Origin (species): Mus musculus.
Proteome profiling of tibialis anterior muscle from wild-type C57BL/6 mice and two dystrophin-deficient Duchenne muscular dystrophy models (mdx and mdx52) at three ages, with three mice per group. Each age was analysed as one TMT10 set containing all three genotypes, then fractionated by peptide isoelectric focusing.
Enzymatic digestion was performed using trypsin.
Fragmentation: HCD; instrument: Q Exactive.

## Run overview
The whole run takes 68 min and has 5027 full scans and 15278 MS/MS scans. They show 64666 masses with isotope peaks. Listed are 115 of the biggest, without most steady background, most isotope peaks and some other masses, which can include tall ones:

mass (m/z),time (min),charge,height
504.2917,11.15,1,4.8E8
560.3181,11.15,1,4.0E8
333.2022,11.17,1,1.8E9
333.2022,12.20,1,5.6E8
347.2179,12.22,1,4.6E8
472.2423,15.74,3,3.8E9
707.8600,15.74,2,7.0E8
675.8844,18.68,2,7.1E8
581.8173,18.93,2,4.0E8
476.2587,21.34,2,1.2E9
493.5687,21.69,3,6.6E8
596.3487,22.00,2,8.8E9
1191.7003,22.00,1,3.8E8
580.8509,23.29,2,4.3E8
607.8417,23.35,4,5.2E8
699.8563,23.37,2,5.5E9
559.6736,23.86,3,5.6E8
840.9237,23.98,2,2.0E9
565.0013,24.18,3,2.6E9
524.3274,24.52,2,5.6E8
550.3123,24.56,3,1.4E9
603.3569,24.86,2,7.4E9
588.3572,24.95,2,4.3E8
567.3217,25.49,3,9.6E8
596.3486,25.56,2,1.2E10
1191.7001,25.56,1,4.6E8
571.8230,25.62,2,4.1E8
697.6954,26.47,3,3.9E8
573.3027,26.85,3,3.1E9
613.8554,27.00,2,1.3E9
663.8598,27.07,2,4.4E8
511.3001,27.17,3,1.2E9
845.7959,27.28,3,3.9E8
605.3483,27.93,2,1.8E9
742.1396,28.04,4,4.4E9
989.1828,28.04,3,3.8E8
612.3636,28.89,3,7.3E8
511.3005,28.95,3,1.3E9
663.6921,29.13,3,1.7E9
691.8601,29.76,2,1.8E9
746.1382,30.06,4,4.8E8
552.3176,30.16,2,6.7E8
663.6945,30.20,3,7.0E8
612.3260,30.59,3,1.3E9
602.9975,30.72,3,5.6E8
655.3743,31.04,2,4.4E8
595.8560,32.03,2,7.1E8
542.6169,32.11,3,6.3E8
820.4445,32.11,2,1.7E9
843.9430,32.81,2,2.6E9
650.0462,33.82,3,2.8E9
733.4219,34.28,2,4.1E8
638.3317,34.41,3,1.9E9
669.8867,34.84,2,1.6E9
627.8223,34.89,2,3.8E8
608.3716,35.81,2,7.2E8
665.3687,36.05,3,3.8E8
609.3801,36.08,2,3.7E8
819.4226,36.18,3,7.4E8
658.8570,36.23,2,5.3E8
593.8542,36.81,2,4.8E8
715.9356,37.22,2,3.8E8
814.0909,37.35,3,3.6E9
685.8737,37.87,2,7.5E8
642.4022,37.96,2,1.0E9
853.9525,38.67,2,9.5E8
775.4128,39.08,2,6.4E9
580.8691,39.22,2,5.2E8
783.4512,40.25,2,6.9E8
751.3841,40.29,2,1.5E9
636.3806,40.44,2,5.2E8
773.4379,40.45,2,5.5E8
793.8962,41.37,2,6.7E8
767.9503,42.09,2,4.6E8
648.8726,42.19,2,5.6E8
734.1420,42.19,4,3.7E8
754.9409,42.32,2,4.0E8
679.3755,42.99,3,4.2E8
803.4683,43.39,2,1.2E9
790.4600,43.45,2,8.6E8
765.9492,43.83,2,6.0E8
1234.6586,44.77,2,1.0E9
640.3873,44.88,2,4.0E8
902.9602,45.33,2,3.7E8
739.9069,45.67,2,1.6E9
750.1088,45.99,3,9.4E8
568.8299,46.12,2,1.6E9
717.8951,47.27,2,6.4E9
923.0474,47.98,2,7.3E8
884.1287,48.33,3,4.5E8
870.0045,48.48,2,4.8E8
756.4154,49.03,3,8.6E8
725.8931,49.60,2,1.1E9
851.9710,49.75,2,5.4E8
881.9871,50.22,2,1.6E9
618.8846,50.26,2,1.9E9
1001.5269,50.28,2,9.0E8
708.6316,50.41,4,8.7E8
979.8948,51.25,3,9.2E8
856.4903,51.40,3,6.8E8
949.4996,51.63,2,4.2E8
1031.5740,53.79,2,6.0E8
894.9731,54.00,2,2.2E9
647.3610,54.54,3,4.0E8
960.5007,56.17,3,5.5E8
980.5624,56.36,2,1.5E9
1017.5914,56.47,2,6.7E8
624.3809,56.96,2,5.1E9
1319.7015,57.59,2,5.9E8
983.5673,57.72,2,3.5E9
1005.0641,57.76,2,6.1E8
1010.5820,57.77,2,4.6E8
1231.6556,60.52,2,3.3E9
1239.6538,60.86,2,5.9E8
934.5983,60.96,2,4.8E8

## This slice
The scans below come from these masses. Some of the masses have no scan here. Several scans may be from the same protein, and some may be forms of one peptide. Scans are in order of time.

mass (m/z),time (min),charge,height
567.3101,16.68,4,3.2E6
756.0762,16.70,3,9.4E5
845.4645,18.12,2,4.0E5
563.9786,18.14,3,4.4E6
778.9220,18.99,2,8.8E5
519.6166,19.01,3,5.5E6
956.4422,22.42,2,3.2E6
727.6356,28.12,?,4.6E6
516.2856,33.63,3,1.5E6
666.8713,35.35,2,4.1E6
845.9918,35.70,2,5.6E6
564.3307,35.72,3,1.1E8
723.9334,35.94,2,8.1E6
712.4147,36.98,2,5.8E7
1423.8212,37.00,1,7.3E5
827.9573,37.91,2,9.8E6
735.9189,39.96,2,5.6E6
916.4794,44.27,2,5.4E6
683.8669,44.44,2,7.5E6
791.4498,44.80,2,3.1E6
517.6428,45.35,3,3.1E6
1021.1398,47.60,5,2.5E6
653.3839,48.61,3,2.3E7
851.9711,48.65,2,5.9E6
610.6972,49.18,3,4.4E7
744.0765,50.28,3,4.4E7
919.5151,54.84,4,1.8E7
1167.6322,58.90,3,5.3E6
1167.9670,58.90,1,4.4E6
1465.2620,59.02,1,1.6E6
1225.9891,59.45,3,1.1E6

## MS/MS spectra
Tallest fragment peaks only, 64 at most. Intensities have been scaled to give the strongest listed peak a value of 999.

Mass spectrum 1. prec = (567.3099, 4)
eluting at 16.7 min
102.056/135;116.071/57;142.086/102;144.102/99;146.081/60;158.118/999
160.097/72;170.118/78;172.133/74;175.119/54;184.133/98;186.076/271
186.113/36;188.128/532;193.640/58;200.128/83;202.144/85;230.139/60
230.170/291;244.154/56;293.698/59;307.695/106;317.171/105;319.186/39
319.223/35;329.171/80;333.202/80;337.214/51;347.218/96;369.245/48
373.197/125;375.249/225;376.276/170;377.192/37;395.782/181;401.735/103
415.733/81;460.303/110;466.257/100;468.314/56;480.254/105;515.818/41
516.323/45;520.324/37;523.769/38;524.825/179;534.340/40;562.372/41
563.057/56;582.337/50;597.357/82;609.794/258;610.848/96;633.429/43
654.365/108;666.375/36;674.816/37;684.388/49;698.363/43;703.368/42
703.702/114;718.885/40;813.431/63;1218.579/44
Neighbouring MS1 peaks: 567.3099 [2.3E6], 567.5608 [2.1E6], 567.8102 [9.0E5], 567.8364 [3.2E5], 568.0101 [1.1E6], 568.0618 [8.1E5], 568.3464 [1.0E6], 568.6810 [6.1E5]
Proposed peptide: (+229.16)-RVESEESGDEEGK(+229.16)K(+229.16) - 99%
Peaks accounted for: imm. E 102.056 | b1^2 193.640 | intact tag 230.170 | b3^2 307.695 | y1 376.276 | y3^2 395.782 | b5^2 415.733 | y4^2 460.303 | b2-NH3 468.314 | b6^2 480.254 | y5-H2O^2 515.818 | y5-H2O^2 isotope 516.323 | b7^2 523.769 | y5^2 524.825 | prec-NH3^4 563.057 | y6^2 582.337 | b3-NH3 597.357 | b9^2 609.794 | y7^2 610.848 | y8^2 654.365 | b4-NH3 684.388 | y9^2 718.885 | b5-NH3 813.431 | b9 1218.579

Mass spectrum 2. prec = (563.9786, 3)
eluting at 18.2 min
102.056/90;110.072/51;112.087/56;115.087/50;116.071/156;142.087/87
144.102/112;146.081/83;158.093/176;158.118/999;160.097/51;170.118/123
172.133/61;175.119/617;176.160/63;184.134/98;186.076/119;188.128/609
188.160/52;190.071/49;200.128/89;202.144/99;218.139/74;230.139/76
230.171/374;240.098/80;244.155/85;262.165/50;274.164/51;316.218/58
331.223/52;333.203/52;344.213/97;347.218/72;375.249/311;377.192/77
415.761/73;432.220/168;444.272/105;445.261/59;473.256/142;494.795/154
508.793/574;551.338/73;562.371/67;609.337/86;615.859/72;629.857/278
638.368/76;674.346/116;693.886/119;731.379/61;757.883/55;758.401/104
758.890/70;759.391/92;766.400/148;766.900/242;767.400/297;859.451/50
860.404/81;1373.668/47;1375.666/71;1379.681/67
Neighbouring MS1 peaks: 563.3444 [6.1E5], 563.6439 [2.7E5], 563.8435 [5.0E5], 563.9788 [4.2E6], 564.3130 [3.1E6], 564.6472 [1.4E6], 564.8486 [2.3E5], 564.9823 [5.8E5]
Proposed peptide: (+229.16)-NEK(+229.16)GEIEQER - 99%
Peaks accounted for: imm. E 102.056 | imm. R-NH3 112.087 | y1-NH3 158.093 | y1 175.119 | intact tag 230.171 | a1 316.218 | b1 344.213 | b3^2 415.761 | y3 432.220 | b4^2 444.272 | a2 445.261 | b2 473.256 | b5^2 508.793 | y8^2 609.337 | b7^2 629.857 | y5 674.346 | b8^2 693.886 | b9^2 758.401 | y7 860.404

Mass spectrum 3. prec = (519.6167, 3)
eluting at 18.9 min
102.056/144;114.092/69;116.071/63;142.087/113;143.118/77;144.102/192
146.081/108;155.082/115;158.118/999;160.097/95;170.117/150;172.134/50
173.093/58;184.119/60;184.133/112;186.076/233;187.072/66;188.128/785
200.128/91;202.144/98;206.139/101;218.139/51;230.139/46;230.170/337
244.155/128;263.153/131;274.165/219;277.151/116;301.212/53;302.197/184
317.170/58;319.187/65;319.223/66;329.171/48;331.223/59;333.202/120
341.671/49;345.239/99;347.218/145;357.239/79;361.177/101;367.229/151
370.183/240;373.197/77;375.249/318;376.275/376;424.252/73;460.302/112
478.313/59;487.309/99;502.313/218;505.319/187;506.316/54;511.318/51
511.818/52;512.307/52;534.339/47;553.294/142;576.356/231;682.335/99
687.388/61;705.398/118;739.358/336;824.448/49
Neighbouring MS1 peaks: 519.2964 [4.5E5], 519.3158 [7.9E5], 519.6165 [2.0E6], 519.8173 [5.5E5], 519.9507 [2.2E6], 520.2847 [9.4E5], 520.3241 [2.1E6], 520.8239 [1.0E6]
Proposed peptide: (+229.16)-HGEEGIEAEK(+229.16) - 99%
Peaks accounted for: imm. E 102.056 | b1^2 184.119 | intact tag 230.170 | y2-H2O^2 244.155 | b3^2 277.151 | b4^2 341.671 | b5-H2O^2 361.177 | b1 367.229 | b5^2 370.183 | y1 376.275 | b2 424.252 | y2-H2O 487.309 | y2 505.319 | b3 553.294 | y3 576.356 | b4 682.335 | y4-H2O 687.388 | y4 705.398 | b5 739.358

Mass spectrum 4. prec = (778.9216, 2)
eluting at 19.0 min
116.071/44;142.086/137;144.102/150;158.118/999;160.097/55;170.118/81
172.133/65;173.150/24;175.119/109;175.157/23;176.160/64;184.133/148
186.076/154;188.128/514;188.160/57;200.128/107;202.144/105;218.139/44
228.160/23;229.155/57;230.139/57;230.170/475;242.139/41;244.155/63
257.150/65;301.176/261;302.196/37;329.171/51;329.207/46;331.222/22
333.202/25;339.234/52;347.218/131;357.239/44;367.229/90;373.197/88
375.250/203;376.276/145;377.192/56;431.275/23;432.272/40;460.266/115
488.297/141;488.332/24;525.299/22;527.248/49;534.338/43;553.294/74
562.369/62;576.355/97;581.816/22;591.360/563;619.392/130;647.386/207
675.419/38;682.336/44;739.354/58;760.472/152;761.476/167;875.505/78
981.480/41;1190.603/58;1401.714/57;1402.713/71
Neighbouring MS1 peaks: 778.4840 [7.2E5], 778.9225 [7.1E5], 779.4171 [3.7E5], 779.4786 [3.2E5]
The same neutral mass as scan 3, at another charge and at about the same time. The peaks in common include that scan's b1, b3, b4, b5, y1 and y3.
Proposed peptide: (+229.16)-HGEEGIEAEK(+229.16) - 90%
Peaks accounted for: intact tag 230.170 | a1 339.234 | b1 367.229 | y1 376.276 | y2-NH3 488.297 | a3 525.299 | b3 553.294 | y3 576.355 | b4 682.336 | b5 739.354 | y6 875.505 | b7 981.480 | y9 1190.603

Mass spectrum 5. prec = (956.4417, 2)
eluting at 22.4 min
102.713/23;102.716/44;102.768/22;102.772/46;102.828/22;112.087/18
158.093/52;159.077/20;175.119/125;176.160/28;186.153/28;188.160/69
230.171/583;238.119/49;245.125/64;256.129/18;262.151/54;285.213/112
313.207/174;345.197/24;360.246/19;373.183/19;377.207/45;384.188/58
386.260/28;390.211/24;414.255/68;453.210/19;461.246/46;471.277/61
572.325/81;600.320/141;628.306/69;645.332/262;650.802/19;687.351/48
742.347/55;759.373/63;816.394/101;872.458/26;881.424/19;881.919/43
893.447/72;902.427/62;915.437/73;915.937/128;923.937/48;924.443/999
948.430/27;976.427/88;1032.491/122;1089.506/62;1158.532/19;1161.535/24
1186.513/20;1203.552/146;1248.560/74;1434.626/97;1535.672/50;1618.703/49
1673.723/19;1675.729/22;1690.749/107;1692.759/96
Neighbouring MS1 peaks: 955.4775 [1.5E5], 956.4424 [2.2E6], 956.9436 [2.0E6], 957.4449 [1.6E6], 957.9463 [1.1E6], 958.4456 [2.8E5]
Proposed peptide: (+229.16)-M(+15.99)TGESEC(+57.02)LNPSAQSR - 99%
Peaks accounted for: imm. R-NH3 112.087 | y1-NH3 158.093 | y1 175.119 | intact tag 230.171 | int(PSA-H2O) 238.119 | y2-NH3 245.125 | int(PSA) 256.129 | y2 262.151 | y3-NH3 373.183 | b1 377.207 | int(PSAQ) 384.188 | y3 390.211 | b2-CH4SO 414.255 | y4 461.246 | b3-CH4SO 471.277 | b4-CH4SO 600.320 | y6-NH3 628.306 | y6 645.332 | b5-CH4SO 687.351 | y7-NH3 742.347 | y7 759.373 | b6-CH4SO 816.394 | y8 872.458 | prec-CH4SO^2 924.443 | b7-CH4SO 976.427 | y9 1032.491 | b8-CH4SO 1089.506 | y10 1161.535 | b9-CH4SO 1203.552 | y11 1248.560 | y13 1434.626 | y14 1535.672

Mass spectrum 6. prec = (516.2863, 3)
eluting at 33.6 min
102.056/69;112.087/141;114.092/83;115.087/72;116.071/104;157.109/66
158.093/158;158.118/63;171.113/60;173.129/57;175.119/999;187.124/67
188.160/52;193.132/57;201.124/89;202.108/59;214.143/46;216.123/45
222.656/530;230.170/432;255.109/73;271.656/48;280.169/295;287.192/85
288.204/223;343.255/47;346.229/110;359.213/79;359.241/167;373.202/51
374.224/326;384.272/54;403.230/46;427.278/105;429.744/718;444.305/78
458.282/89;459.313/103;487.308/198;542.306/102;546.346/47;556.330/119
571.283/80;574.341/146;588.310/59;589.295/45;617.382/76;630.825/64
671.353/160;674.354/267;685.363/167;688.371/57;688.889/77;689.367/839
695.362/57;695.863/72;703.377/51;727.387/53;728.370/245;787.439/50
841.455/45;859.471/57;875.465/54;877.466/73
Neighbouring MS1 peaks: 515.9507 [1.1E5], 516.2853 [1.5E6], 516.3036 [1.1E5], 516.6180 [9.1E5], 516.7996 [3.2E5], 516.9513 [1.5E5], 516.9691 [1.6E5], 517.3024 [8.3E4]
Proposed peptide: (+229.16)-GSLSDLGEDRLR - 99%
Peaks accounted for: imm. E 102.056 | imm. R-NH3 112.087 | y1-H2O 157.109 | y1-NH3 158.093 | int(LG) 171.113 | int(SL-CO) 173.129 | y1 175.119 | int(SL) 201.124 | y3-NH3^2 214.143 | y3^2 222.656 | intact tag 230.170 | y4-NH3^2 271.656 | y4^2 280.169 | b1 287.192 | y2 288.204 | a2 346.229 | y6^2 373.202 | b2 374.224 | y3-NH3 427.278 | y7^2 429.744 | y3 444.305 | a3 459.313 | b3 487.308 | y4-NH3 542.306 | a4 546.346 | b4-H2O 556.330 | b4 574.341 | y11^2 630.825 | b5-H2O 671.353 | y5 688.371 | b5 689.367 | y6-H2O 727.387 | y6-NH3 728.370 | b7-H2O 841.455 | b7 859.471

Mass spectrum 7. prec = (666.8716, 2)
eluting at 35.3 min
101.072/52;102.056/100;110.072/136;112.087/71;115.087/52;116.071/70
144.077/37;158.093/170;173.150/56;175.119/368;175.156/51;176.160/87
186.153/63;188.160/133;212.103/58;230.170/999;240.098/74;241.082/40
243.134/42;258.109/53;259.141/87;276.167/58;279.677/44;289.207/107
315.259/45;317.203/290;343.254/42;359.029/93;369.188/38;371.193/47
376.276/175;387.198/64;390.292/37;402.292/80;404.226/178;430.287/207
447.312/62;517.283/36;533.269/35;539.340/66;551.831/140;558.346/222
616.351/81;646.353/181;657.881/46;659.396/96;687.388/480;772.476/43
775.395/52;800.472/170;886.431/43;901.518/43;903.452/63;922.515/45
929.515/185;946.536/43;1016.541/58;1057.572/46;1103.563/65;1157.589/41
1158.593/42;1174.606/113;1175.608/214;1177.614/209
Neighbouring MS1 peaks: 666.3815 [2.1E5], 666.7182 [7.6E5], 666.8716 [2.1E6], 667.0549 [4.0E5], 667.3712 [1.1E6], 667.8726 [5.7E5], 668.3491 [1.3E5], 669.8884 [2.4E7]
Proposed peptide: (+229.16)-SLQELEQTR - 99%
Peaks accounted for: imm. Q 101.072 | imm. E 102.056 | imm. R-NH3 112.087 | y1-NH3 158.093 | y1 175.119 | intact tag 230.170 | int(QE-H2O) 240.098 | int(EL) 243.134 | int(QE) 258.109 | y2-NH3 259.141 | y2 276.167 | a1 289.207 | b1 317.203 | int(LQE) 371.193 | y3-NH3 387.198 | a2 402.292 | y3 404.226 | b2 430.287 | y4 533.269 | b3 558.346 | y5 646.353 | a4 659.396 | b4 687.388 | a5 772.476 | y6 775.395 | b5 800.472 | y7-NH3 886.431 | a6 901.518 | y7 903.452 | b6 929.515 | y8 1016.541 | b7 1057.572

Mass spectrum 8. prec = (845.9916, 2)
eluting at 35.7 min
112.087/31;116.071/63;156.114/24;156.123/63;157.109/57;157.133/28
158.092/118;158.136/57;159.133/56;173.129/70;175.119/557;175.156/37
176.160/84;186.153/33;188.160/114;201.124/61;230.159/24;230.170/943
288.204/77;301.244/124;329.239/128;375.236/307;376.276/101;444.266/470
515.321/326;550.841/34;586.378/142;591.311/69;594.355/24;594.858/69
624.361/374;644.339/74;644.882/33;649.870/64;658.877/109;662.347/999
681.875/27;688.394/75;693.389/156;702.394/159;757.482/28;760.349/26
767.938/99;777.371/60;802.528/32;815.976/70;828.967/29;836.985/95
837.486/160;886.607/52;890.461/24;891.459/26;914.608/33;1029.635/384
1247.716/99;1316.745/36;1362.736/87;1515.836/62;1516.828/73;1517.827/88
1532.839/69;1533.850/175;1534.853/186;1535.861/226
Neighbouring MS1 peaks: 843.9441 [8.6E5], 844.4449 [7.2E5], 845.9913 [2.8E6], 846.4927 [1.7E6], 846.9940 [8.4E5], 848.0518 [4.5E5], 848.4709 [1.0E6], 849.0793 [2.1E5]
Proposed peptide: (+229.16)-VDK(+229.16)LDASESLR - 99%
Peaks accounted for: imm. R-NH3 112.087 | y1-H2O 157.109 | y1-NH3 158.092 | int(SL-CO) 173.129 | y1 175.119 | int(SL) 201.124 | intact tag 230.170 | y2 288.204 | a1 301.244 | b1 329.239 | y3 375.236 | b2 444.266 | b5^2 515.321 | b6^2 550.841 | int(DK(+229.16)L) 586.378 | y5 591.311 | b7^2 594.355 | y9^2 624.361 | y6-H2O 644.339 | b8-H2O^2 649.870 | b8^2 658.877 | y6 662.347 | y10^2 681.875 | b9-H2O^2 693.389 | b9^2 702.394 | y7-NH3 760.349 | y7 777.371 | prec-H2O^2 836.985 | prec-NH3^2 837.486 | a4 886.607 | y8 890.461 | y8 isotope 891.459 | b4 914.608 | b5 1029.635 | y9 1247.716 | b8 1316.745 | y10 1362.736

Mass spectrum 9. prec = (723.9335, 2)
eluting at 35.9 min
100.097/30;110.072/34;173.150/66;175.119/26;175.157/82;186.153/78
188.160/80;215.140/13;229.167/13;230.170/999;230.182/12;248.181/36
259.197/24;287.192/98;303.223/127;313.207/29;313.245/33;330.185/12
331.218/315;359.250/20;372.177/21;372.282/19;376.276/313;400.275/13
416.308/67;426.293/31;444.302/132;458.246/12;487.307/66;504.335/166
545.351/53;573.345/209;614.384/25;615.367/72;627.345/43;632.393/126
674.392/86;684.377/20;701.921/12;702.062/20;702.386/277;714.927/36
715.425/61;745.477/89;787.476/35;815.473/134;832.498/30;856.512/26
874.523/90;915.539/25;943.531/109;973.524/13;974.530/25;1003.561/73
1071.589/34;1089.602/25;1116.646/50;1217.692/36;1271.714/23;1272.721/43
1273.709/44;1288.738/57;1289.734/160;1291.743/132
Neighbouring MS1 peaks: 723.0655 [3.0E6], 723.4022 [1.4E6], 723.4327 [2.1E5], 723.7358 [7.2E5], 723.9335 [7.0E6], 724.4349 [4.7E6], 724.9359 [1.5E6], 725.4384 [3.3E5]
Proposed peptide: (+229.16)-TIEELQQK(+229.16) - 99%
Peaks accounted for: intact tag 230.170 | a1 303.223 | b1 331.218 | y1-NH3 359.250 | int(IEE) 372.177 | y1 376.276 | a2 416.308 | b2-H2O 426.293 | b2 444.302 | y2-NH3 487.307 | y2 504.335 | a3 545.351 | b3 573.345 | y3-H2O 614.384 | y3-NH3 615.367 | y3 632.393 | a4 674.392 | b4-H2O 684.377 | b4 702.386 | prec-H2O^2 714.927 | prec-NH3^2 715.425 | y4 745.477 | a5 787.476 | b5 815.473 | y5-H2O 856.512 | y5 874.523 | a6 915.539 | b6 943.531 | y6 1003.561 | b7 1071.589 | y7 1116.646

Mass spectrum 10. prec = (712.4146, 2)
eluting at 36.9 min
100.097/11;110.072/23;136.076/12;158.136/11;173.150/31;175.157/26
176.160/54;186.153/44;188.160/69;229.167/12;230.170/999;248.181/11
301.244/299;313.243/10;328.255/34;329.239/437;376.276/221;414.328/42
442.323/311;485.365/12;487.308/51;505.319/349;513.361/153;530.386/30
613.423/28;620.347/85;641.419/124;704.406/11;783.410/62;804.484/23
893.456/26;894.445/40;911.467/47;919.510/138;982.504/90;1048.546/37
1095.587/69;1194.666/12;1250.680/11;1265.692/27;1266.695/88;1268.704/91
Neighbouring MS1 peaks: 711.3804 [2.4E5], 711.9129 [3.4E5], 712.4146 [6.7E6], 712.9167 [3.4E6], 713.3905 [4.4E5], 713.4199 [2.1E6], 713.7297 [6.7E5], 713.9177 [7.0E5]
Proposed peptide: (+229.16)-VLAQYDEK(+229.16) - 99%
Peaks accounted for: imm. Y 136.076 | intact tag 230.170 | a1 301.244 | b1 329.239 | y1 376.276 | a2 414.328 | b2 442.323 | a3 485.365 | y2-H2O 487.308 | y2 505.319 | b3 513.361 | a4 613.423 | y3 620.347 | b4 641.419 | y4 783.410 | b5 804.484 | y5-H2O 893.456 | y5-NH3 894.445 | y5 911.467 | b6 919.510 | y6 982.504 | b7 1048.546 | y7 1095.587

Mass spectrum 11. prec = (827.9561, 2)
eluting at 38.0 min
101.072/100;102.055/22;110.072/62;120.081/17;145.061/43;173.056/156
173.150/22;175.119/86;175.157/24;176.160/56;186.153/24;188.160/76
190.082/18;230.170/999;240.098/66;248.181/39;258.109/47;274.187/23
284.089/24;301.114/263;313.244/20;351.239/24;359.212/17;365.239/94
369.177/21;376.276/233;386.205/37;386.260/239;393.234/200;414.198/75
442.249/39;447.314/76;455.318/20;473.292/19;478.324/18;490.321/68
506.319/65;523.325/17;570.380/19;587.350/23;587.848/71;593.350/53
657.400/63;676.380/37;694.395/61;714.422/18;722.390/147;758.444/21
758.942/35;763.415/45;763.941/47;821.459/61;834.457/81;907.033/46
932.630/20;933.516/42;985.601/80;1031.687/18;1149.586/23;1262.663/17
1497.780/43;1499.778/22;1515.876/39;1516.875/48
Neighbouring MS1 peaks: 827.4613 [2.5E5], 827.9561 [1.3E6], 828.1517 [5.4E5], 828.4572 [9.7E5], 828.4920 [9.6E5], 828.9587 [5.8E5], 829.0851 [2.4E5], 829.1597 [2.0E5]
Proposed peptide: (+229.16)-YLSEVASGENK(+229.16) - 99%
Peaks accounted for: imm. E 102.055 | intact tag 230.170 | int(GEN) 301.114 | a1 365.239 | y1 376.276 | b1 393.234 | y2-NH3 473.292 | a2 478.324 | y2 490.321 | b2 506.319 | b3 593.350 | y4 676.380 | a4 694.395 | b4 722.390 | y5 763.415 | b5 821.459 | y6 834.457 | y7 933.516 | y9 1149.586 | y10 1262.663

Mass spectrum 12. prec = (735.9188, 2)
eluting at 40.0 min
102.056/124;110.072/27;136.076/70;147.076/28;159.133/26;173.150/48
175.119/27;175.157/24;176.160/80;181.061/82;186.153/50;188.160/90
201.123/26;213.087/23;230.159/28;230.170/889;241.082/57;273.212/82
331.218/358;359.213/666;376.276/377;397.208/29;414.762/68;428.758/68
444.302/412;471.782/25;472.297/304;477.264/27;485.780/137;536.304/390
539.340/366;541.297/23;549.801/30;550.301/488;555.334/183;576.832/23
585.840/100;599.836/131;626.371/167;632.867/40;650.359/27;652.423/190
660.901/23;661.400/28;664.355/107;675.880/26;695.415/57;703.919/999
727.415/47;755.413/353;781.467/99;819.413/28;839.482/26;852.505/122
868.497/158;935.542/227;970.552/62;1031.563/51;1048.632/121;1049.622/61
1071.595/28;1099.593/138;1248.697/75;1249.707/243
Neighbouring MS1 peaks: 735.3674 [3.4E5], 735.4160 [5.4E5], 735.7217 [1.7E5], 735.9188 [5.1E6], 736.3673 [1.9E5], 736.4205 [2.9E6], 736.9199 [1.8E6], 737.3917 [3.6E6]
Proposed peptide: (+229.16)-EIM(+15.99)AEIYK(+229.16) - 99%
Peaks accounted for: imm. E 102.056 | imm. Y 136.076 | intact tag 230.170 | a1 331.218 | b1 359.213 | y1 376.276 | a2 444.302 | b2 472.297 | y2 539.340 | b3-CH4SO 555.334 | b4-CH4SO 626.371 | y3 652.423 | prec-CH4SO^2 703.919 | b5-CH4SO 755.413 | y4 781.467 | b5 819.413 | y5 852.505 | b6-CH4SO 868.497 | y6-CH4SO 935.542 | b7-CH4SO 1031.563 | y7-CH4SO 1048.632

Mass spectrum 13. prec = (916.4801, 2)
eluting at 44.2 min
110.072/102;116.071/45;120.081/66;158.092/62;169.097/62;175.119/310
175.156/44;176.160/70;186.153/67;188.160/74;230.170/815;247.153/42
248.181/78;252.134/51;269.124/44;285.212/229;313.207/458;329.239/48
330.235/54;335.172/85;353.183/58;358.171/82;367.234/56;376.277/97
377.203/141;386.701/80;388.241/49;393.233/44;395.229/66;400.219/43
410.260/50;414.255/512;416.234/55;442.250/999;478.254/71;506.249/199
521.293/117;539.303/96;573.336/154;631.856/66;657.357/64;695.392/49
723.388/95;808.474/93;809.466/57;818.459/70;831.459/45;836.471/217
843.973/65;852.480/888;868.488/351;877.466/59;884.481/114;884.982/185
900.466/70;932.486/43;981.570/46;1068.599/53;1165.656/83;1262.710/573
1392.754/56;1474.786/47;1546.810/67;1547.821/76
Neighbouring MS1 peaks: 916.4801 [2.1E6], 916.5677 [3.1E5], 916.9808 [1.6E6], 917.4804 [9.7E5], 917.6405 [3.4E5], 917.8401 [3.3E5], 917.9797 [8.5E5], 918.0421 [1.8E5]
Proposed peptide: (+229.16)-M(+15.99)EPPSIPATM(+15.99)VLER - 90%
Peaks accounted for: y1-NH3 158.092 | y1 175.119 | intact tag 230.170 | b1 377.203 | y3-NH3 400.219 | b2-CH4SO 442.250 | a2 478.254 | b2 506.249 | b3-CH4SO 539.303 | b5-CH4SO 723.388 | b6-CH4SO 836.471 | y8-CH4SO 868.488 | prec-CH4SO^2 884.481 | prec-CH4SO^2 isotope 884.982 | b6 900.466 | y8 932.486 | y9-CH4SO 981.570 | y10-CH4SO 1068.599 | y11-CH4SO 1165.656 | y12-CH4SO 1262.710

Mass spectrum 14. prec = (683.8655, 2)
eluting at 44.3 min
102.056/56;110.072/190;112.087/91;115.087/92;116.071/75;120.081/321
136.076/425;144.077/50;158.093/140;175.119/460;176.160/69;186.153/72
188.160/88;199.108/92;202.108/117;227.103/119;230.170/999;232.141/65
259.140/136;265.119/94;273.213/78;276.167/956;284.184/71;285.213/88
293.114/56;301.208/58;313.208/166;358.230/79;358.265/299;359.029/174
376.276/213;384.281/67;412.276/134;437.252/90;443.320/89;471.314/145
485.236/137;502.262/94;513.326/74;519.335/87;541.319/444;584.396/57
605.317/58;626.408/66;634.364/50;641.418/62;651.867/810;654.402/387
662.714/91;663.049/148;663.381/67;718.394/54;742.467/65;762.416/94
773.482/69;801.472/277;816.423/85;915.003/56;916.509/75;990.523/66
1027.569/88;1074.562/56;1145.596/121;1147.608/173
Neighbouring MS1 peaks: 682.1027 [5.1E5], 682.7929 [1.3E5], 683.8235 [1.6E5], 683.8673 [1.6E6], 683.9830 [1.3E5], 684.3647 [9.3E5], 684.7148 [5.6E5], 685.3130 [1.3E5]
Proposed peptide: (+229.16)-M(+15.99)VELFPETR - 99%
Peaks accounted for: imm. E 102.056 | imm. R-NH3 112.087 | imm. F 120.081 | y1-NH3 158.093 | y1 175.119 | intact tag 230.170 | y2-NH3 259.140 | y2 276.167 | b2-CH4SO 412.276 | y4-NH3 485.236 | y4 502.262 | b3-CH4SO 541.319 | b3 605.317 | prec-CH4SO^2 651.867 | b4-CH4SO 654.402 | b4 718.394 | y6 762.416 | b5-CH4SO 801.472 | y8 990.523 | b7-CH4SO 1027.569

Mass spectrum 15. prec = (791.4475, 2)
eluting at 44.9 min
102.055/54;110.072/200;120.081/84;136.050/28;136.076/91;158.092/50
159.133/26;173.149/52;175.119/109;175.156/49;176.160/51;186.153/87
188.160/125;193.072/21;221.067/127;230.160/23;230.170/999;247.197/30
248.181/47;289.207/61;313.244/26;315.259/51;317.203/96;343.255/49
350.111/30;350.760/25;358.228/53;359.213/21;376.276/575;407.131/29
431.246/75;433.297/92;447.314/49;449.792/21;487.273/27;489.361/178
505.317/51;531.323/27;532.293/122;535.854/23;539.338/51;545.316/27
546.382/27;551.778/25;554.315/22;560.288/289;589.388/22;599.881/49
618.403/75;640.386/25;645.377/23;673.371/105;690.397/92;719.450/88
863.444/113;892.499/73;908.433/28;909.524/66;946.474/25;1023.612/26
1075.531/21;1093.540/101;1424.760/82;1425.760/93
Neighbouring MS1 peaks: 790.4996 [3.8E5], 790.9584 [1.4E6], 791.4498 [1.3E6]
Proposed peptide: (+229.16)-SNELW(+3.99)TEIK(+229.16) - 90%
Peaks accounted for: imm. E 102.055 | intact tag 230.170 | a1 289.207 | b1 317.203 | y1 376.276 | b2 431.246 | y2 489.361 | a3 532.293 | b3 560.288 | y3 618.403 | a4 645.377 | b4 673.371 | y4 719.450 | b5 863.444 | y5-NH3 892.499 | y5 909.524 | b7-H2O 1075.531 | b7 1093.540

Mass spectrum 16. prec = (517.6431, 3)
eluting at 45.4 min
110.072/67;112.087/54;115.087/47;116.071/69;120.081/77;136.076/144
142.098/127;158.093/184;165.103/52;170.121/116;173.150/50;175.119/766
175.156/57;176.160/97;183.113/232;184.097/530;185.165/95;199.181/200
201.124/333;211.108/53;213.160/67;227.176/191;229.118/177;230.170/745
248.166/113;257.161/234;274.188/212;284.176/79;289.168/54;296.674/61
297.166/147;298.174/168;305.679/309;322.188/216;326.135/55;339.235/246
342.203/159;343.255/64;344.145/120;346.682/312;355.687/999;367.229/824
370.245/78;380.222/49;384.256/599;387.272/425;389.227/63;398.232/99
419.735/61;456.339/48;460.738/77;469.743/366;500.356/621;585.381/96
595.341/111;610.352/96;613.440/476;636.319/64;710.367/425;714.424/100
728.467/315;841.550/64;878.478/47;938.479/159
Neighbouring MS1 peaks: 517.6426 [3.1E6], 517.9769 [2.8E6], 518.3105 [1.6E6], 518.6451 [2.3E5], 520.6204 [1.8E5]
Proposed peptide: (+229.16)-HK(+100.02)DIDILIVR - 90%
Peaks accounted for: imm. H 110.072 | imm. R-NH3 112.087 | y1-NH3 158.093 | y1 175.119 | int(IV-CO) 185.165 | int(IL-CO) 199.181 | int(DI-CO) 201.124 | int(IV) 213.160 | int(IL) 227.176 | int(DI) 229.118 | intact tag 230.170 | y2-NH3 257.161 | y2 274.188 | b2-H2O^2 289.168 | b2^2 298.174 | a1 339.235 | int(IDI) 342.203 | int(K(+100.02)D) 344.145 | b3-H2O^2 346.682 | b3^2 355.687 | b1 367.229 | y3-NH3 370.245 | y3 387.272 | b5-H2O^2 460.738 | b5^2 469.743 | y4 500.356 | b2 595.341 | y5 613.440 | b3 710.367 | y6 728.467 | y7 841.550 | b5 938.479

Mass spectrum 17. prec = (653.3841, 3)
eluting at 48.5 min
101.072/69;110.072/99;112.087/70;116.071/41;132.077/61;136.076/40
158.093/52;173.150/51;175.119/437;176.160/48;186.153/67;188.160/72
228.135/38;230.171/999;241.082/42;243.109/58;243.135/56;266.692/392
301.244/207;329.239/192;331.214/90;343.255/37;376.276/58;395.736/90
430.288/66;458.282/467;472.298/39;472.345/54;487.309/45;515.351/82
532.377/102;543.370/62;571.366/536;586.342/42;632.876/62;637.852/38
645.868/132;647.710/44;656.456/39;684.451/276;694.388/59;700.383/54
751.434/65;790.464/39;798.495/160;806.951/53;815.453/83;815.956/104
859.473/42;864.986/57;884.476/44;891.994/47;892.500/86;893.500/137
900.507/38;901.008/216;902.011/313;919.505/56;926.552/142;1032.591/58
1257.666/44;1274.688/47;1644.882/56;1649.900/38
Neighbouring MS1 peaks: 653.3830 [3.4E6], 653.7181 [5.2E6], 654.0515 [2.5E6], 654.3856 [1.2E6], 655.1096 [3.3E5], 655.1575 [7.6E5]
Proposed peptide: (+229.16)-VELLNQLEEEK(+229.16)R - 99%
Peaks accounted for: imm. Q 101.072 | imm. R-NH3 112.087 | y1-NH3 158.093 | y1 175.119 | int(LN) 228.135 | intact tag 230.171 | int(NQ) 243.109 | int(EL) 243.135 | y2^2 266.692 | a1 301.244 | b1 329.239 | y3^2 331.214 | y4^2 395.736 | a2 430.288 | b2 458.282 | int(EK(+229.16)) 487.309 | y2-NH3 515.351 | y2 532.377 | a3 543.370 | b3 571.366 | y8^2 637.852 | prec-NH3^3 647.710 | a4 656.456 | b4 684.451 | y9^2 694.388 | y4 790.464 | b5 798.495 | y11^2 815.453 | y11^2 isotope 815.956 | y5 919.505 | b6 926.552 | y6 1032.591 | y8-NH3 1257.666 | y8 1274.688

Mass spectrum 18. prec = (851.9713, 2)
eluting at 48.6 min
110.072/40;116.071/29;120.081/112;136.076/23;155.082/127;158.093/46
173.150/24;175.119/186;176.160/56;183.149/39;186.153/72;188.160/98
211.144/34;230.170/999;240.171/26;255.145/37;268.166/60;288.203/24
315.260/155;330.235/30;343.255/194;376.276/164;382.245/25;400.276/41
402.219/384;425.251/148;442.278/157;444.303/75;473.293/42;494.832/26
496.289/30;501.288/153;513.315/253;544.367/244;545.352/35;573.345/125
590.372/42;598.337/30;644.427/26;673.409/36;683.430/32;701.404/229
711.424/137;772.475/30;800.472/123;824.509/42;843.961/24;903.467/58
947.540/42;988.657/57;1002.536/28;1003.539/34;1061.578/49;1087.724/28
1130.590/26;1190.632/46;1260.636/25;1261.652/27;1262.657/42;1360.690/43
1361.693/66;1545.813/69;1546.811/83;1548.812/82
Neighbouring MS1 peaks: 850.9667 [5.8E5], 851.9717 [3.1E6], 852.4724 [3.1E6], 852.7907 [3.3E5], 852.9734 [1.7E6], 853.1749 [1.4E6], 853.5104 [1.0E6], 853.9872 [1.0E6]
Proposed peptide: (+229.16)-LTEQVFNEAPGIR - 99%
Peaks accounted for: imm. F 120.081 | y1-NH3 158.093 | y1 175.119 | intact tag 230.170 | int(PGI) 268.166 | y2 288.203 | a1 315.260 | b1 343.255 | y4-NH3 425.251 | y4 442.278 | b2 444.303 | y5-NH3 496.289 | y5 513.315 | a3 545.352 | b3 573.345 | a4 673.409 | b4 701.404 | a5 772.475 | b5 800.472 | y8 903.467 | b6 947.540 | y9 1002.536 | y9 isotope 1003.539 | b7 1061.578 | y10 1130.590 | b8 1190.632 | y12 1360.690 | y12 isotope 1361.693

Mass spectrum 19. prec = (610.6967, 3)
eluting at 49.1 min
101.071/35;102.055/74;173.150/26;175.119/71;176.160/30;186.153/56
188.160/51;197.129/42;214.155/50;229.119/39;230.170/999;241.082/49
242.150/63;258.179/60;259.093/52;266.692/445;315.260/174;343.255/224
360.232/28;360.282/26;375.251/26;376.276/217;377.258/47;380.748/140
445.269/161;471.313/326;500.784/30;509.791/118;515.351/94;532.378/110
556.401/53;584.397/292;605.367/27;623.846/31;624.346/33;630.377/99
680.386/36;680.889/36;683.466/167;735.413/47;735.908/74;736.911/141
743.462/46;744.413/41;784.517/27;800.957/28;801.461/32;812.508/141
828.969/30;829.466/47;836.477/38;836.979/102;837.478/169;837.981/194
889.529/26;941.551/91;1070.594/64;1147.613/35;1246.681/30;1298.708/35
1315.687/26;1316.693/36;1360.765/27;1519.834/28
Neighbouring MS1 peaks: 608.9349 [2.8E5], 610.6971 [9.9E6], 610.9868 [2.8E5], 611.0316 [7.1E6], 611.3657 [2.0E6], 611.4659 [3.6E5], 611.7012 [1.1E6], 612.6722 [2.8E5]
Proposed peptide: (+229.16)-LQVELEEK(+100.02)RK(+229.16) - 85%; or (+229.16)-LQVLEEEK(+100.02)RK(+229.16) - 5%
Peaks accounted for (top candidate): imm. Q 101.071 | imm. E 102.055 | int(VE) 229.119 | intact tag 230.170 | int(EE-H2O) 241.082 | y2-NH3^2 258.179 | int(EE) 259.093 | y2^2 266.692 | a1 315.260 | b1 343.255 | y1 376.276 | y3^2 380.748 | y4^2 445.269 | b2 471.313 | y5-H2O^2 500.784 | y5^2 509.791 | y2-NH3 515.351 | y2 532.378 | y8^2 680.386 | y8^2 isotope 680.889 | y9-H2O^2 735.413 | y9-NH3^2 735.908 | y3-NH3 743.462 | y9^2 744.413 | a5 784.517 | b5 812.508 | y4 889.529 | b6 941.551 | b7 1070.594 | b8 1298.708

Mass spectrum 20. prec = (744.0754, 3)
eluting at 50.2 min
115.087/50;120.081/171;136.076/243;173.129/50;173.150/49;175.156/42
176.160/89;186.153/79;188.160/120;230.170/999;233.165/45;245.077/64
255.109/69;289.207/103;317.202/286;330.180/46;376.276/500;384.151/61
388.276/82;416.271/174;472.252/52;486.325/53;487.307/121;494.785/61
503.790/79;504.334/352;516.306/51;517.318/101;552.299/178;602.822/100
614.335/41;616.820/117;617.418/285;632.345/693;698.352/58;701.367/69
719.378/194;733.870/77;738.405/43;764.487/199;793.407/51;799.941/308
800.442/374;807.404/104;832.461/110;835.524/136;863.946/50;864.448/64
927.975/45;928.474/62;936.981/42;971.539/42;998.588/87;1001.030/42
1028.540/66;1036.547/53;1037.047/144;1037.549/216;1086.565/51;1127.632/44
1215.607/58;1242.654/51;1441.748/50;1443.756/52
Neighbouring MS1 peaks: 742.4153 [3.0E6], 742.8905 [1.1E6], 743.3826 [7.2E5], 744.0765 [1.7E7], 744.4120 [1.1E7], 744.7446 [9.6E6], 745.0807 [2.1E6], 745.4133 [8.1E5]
Proposed peptide: (+229.16)-SVTDSIRDEYAFLQK(+229.16) - 99%
Peaks accounted for: imm. F 120.081 | imm. Y 136.076 | intact tag 230.170 | int(DE) 245.077 | a1 289.207 | b1 317.202 | y1 376.276 | a2 388.276 | b2 416.271 | int(DSIR) 472.252 | y2-H2O 486.325 | y2-NH3 487.307 | b7^2 494.785 | y2 504.334 | b3 517.318 | b8^2 552.299 | b4-H2O 614.335 | b9^2 616.820 | y3 617.418 | b4 632.345 | b10^2 698.352 | b5-H2O 701.367 | b5 719.378 | b11^2 733.870 | prec-NH3^3 738.405 | y4 764.487 | y11^2 799.941 | y11^2 isotope 800.442 | b12^2 807.404 | b6 832.461 | y5 835.524 | b13^2 863.946 | b13^2 isotope 864.448 | b14^2 927.975 | b14^2 isotope 928.474 | b7-NH3 971.539 | y6 998.588 | b8-NH3 1086.565 | y7 1127.632 | b9-NH3 1215.607 | y8 1242.654

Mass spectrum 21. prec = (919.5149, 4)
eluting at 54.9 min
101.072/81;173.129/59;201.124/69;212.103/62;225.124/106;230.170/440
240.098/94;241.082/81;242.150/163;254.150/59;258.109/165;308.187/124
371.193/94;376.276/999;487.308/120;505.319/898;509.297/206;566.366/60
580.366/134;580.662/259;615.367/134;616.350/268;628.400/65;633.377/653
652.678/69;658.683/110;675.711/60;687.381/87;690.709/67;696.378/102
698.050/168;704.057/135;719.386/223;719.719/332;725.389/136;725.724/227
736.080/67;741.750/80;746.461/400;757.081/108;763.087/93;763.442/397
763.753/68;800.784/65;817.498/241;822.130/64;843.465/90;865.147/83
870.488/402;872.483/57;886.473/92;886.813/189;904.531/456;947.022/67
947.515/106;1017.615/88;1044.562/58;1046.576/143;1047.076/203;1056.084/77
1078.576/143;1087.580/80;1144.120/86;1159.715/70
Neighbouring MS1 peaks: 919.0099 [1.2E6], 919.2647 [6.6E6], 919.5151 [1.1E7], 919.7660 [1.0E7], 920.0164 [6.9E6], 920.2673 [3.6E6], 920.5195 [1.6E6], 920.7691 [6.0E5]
Proposed peptide: (+229.16)-RLESSK(+229.16)PPGDVDM(+15.99)SLSLLQEISALQEK(+229.16) picked at isotope +1 - 98%
Peaks accounted for: imm. Q 101.072 | int(SL-CO) 173.129 | int(SL) 201.124 | intact tag 230.170 | int(QE-H2O) 240.098 | int(LQ) 242.150 | int(QE) 258.109 | y3-H2O^2 308.187 | int(LQE) 371.193 | y1 376.276 | y2-H2O 487.308 | y2 505.319 | b10^3 509.297 | b6^2 580.366 | b12^3 580.662 | y3-H2O 615.367 | y3-NH3 616.350 | b3 628.400 | y3 633.377 | b14^3 658.683 | b15^3 696.378 | b16^3 725.389 | b16^3 isotope 725.724 | y4 746.461 | b17^3 763.087 | b10^2 763.442 | b18^3 800.784 | y5 817.498 | b19^3 843.465 | b12^2 870.488 | b20^3 886.473 | b20^3 isotope 886.813 | y6 904.531 | y7 1017.615 | b16-H2O^2 1078.576 | b16^2 1087.580 | b17^2 1144.120 | b6 1159.715

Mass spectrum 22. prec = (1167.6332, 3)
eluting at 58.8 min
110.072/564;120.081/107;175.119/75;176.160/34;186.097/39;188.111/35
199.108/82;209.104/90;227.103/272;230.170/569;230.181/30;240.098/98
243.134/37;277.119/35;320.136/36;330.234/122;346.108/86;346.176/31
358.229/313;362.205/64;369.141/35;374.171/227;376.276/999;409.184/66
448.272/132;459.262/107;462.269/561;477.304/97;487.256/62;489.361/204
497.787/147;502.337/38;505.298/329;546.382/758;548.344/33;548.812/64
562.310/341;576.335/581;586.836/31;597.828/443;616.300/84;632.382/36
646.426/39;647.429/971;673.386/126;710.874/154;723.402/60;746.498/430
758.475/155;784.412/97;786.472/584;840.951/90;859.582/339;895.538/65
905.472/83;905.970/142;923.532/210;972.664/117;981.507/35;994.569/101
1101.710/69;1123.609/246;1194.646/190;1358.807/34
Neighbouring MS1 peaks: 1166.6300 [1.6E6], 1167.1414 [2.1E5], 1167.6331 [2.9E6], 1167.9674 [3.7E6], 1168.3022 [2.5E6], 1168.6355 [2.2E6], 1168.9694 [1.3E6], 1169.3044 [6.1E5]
Proposed peptide: (+229.16)-QFAPIHAEAPEFIEM(+15.99)SVEQEILVTGIK(+229.16) - 99%
Peaks accounted for: imm. H 110.072 | imm. F 120.081 | int(PE-CO) 199.108 | int(HA) 209.104 | int(PE) 227.103 | intact tag 230.170 | int(IE) 243.134 | int(EF) 277.119 | a1 330.234 | b1 358.229 | int(PEF) 374.171 | y1 376.276 | int(HAEA) 409.184 | b6^2 462.269 | a2 477.304 | int(PEFI) 487.256 | y2 489.361 | b7^2 497.787 | b2 505.298 | y3 546.382 | a3 548.344 | b8^2 562.310 | b3 576.335 | b9^2 597.828 | int(PEFIE) 616.300 | y4 647.429 | b4 673.386 | b11^2 710.874 | y5 746.498 | a5 758.475 | b12^2 784.412 | b5 786.472 | b13^2 840.951 | y6 859.582 | a6 895.538 | b14^2 905.472 | b14^2 isotope 905.970 | b6 923.532 | y7 972.664 | b7 994.569 | y8 1101.710 | b8 1123.609 | b9 1194.646 | y10 1358.807

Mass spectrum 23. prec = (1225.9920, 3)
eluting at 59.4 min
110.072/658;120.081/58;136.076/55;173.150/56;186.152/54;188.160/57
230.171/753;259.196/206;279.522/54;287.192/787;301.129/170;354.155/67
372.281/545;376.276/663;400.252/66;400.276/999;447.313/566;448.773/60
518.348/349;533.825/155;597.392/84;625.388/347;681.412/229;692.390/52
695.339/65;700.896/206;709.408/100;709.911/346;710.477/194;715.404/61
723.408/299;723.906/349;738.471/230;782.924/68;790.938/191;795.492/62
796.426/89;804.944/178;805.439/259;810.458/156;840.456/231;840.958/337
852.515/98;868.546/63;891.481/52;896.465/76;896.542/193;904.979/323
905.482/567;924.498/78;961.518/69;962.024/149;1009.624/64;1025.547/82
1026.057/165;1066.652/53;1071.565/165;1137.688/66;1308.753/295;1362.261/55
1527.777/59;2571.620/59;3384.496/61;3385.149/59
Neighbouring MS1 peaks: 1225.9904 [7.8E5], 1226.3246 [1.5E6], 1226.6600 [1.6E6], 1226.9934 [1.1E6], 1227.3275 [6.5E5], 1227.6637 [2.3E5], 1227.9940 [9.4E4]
Proposed peptide: (+229.16)-GLPQLGTLGAGNHYAEIQVVDEIFNEYAAK(+229.16) - 99%
Peaks accounted for: imm. H 110.072 | imm. F 120.081 | imm. Y 136.076 | intact tag 230.171 | a1 259.196 | b1 287.192 | int(HY) 301.129 | a2 372.281 | y1 376.276 | b2 400.276 | y2 447.313 | y3 518.348 | a4 597.392 | b4 625.388 | y4 681.412 | a5 710.477 | b13^2 723.408 | b13^2 isotope 723.906 | b5 738.471 | b6 795.492 | b14-NH3^2 796.426 | b14^2 804.944 | b14^2 isotope 805.439 | y5 810.458 | b15^2 840.456 | b15^2 isotope 840.958 | a7 868.546 | b16-NH3^2 896.465 | b7 896.542 | b16^2 904.979 | b16^2 isotope 905.482 | y6 924.498 | b17^2 961.518 | b17^2 isotope 962.024 | b8 1009.624 | b18^2 1025.547 | b18^2 isotope 1026.057 | b9 1066.652 | y7 1071.565 | b10 1137.688 | b12 1308.753 | y11 1527.777

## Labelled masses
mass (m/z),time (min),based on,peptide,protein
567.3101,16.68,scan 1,(+229.16)-RVESEESGDEEGK(+229.16)K(+229.16),Ppp1r7
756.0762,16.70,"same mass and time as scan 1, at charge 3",(+229.16)-RVESEESGDEEGK(+229.16)K(+229.16),Ppp1r7
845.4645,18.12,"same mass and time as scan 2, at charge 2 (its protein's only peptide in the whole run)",(+229.16)-NEK(+229.16)GEIEQER,Atp2b1 (or a close relative) (rests on one peptide)
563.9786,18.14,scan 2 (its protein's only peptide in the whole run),(+229.16)-NEK(+229.16)GEIEQER,Atp2b1 (or a close relative) (rests on one peptide)
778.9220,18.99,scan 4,(+229.16)-HGEEGIEAEK(+229.16),Armt1
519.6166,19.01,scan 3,(+229.16)-HGEEGIEAEK(+229.16),Armt1
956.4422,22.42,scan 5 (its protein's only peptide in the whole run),(+229.16)-M(+15.99)TGESEC(+57.02)LNPSAQSR,Slk (rests on one peptide)
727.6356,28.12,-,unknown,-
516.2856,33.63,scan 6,(+229.16)-GSLSDLGEDRLR,Cmya5
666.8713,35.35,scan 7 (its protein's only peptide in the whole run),(+229.16)-SLQELEQTR,Rex1bd (rests on one peptide)
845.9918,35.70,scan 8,(+229.16)-VDK(+229.16)LDASESLR,Cltc
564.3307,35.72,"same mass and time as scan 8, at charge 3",(+229.16)-VDK(+229.16)LDASESLR,Cltc
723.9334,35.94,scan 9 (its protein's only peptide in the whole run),(+229.16)-TIEELQQK(+229.16),"Krt31 (or a close relative), a contaminant (rests on one peptide)"
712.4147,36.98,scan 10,(+229.16)-VLAQYDEK(+229.16),Cmya5
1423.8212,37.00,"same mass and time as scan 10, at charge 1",(+229.16)-VLAQYDEK(+229.16),Cmya5
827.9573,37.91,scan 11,(+229.16)-YLSEVASGENK(+229.16),Ywhab
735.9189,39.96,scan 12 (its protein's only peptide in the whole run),(+229.16)-EIM(+15.99)AEIYK(+229.16),Ctsb (rests on one peptide)
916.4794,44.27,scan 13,(+229.16)-M(+15.99)EPPSIPATM(+15.99)VLER,Cmya5
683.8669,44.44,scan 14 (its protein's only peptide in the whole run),(+229.16)-M(+15.99)VELFPETR,Fbxo40 (rests on one peptide)
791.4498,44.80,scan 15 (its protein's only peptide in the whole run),(+229.16)-SNELW(+3.99)TEIK(+229.16),Cse1l (rests on one peptide)
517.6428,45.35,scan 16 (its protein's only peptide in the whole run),(+229.16)-HK(+100.02)DIDILIVR,Idh3g (rests on one peptide)
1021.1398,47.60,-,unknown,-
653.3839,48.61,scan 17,(+229.16)-VELLNQLEEEK(+229.16)R,Clip1
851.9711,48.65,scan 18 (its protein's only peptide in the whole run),(+229.16)-LTEQVFNEAPGIR,Gpt (rests on one peptide)
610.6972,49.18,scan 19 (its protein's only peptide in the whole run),(+229.16)-LQVELEEK(+100.02)RK(+229.16),Ep400 (rests on one peptide)
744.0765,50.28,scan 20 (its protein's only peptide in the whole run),(+229.16)-SVTDSIRDEYAFLQK(+229.16),Dnm1l (rests on one peptide)
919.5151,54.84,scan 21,(+229.16)-RLESSK(+229.16)PPGDVDM(+15.99)SLSLLQEISALQEK(+229.16) picked at isotope +1,Clip1
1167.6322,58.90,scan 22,(+229.16)-QFAPIHAEAPEFIEM(+15.99)SVEQEILVTGIK(+229.16),Atp5f1b
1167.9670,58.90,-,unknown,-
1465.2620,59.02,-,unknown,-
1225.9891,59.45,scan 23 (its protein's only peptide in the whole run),(+229.16)-GLPQLGTLGAGNHYAEIQVVDEIFNEYAAK(+229.16),Rtcb (rests on one peptide)

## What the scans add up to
- Scans 6, 10 and 13: 3 peptides of Cardiomyopathy-associated protein 5 (Cmya5, Q70KF4). These scans cover residues 373-386, 2206-2217 and 3269-3276 of its 3739 residues.
- Scans 17 and 21: 2 peptides of CAP-Gly domain-containing linker protein 1 (Clip1, Q922J3). These scans cover residues 424-435 and 485-511 of its 1391 residues.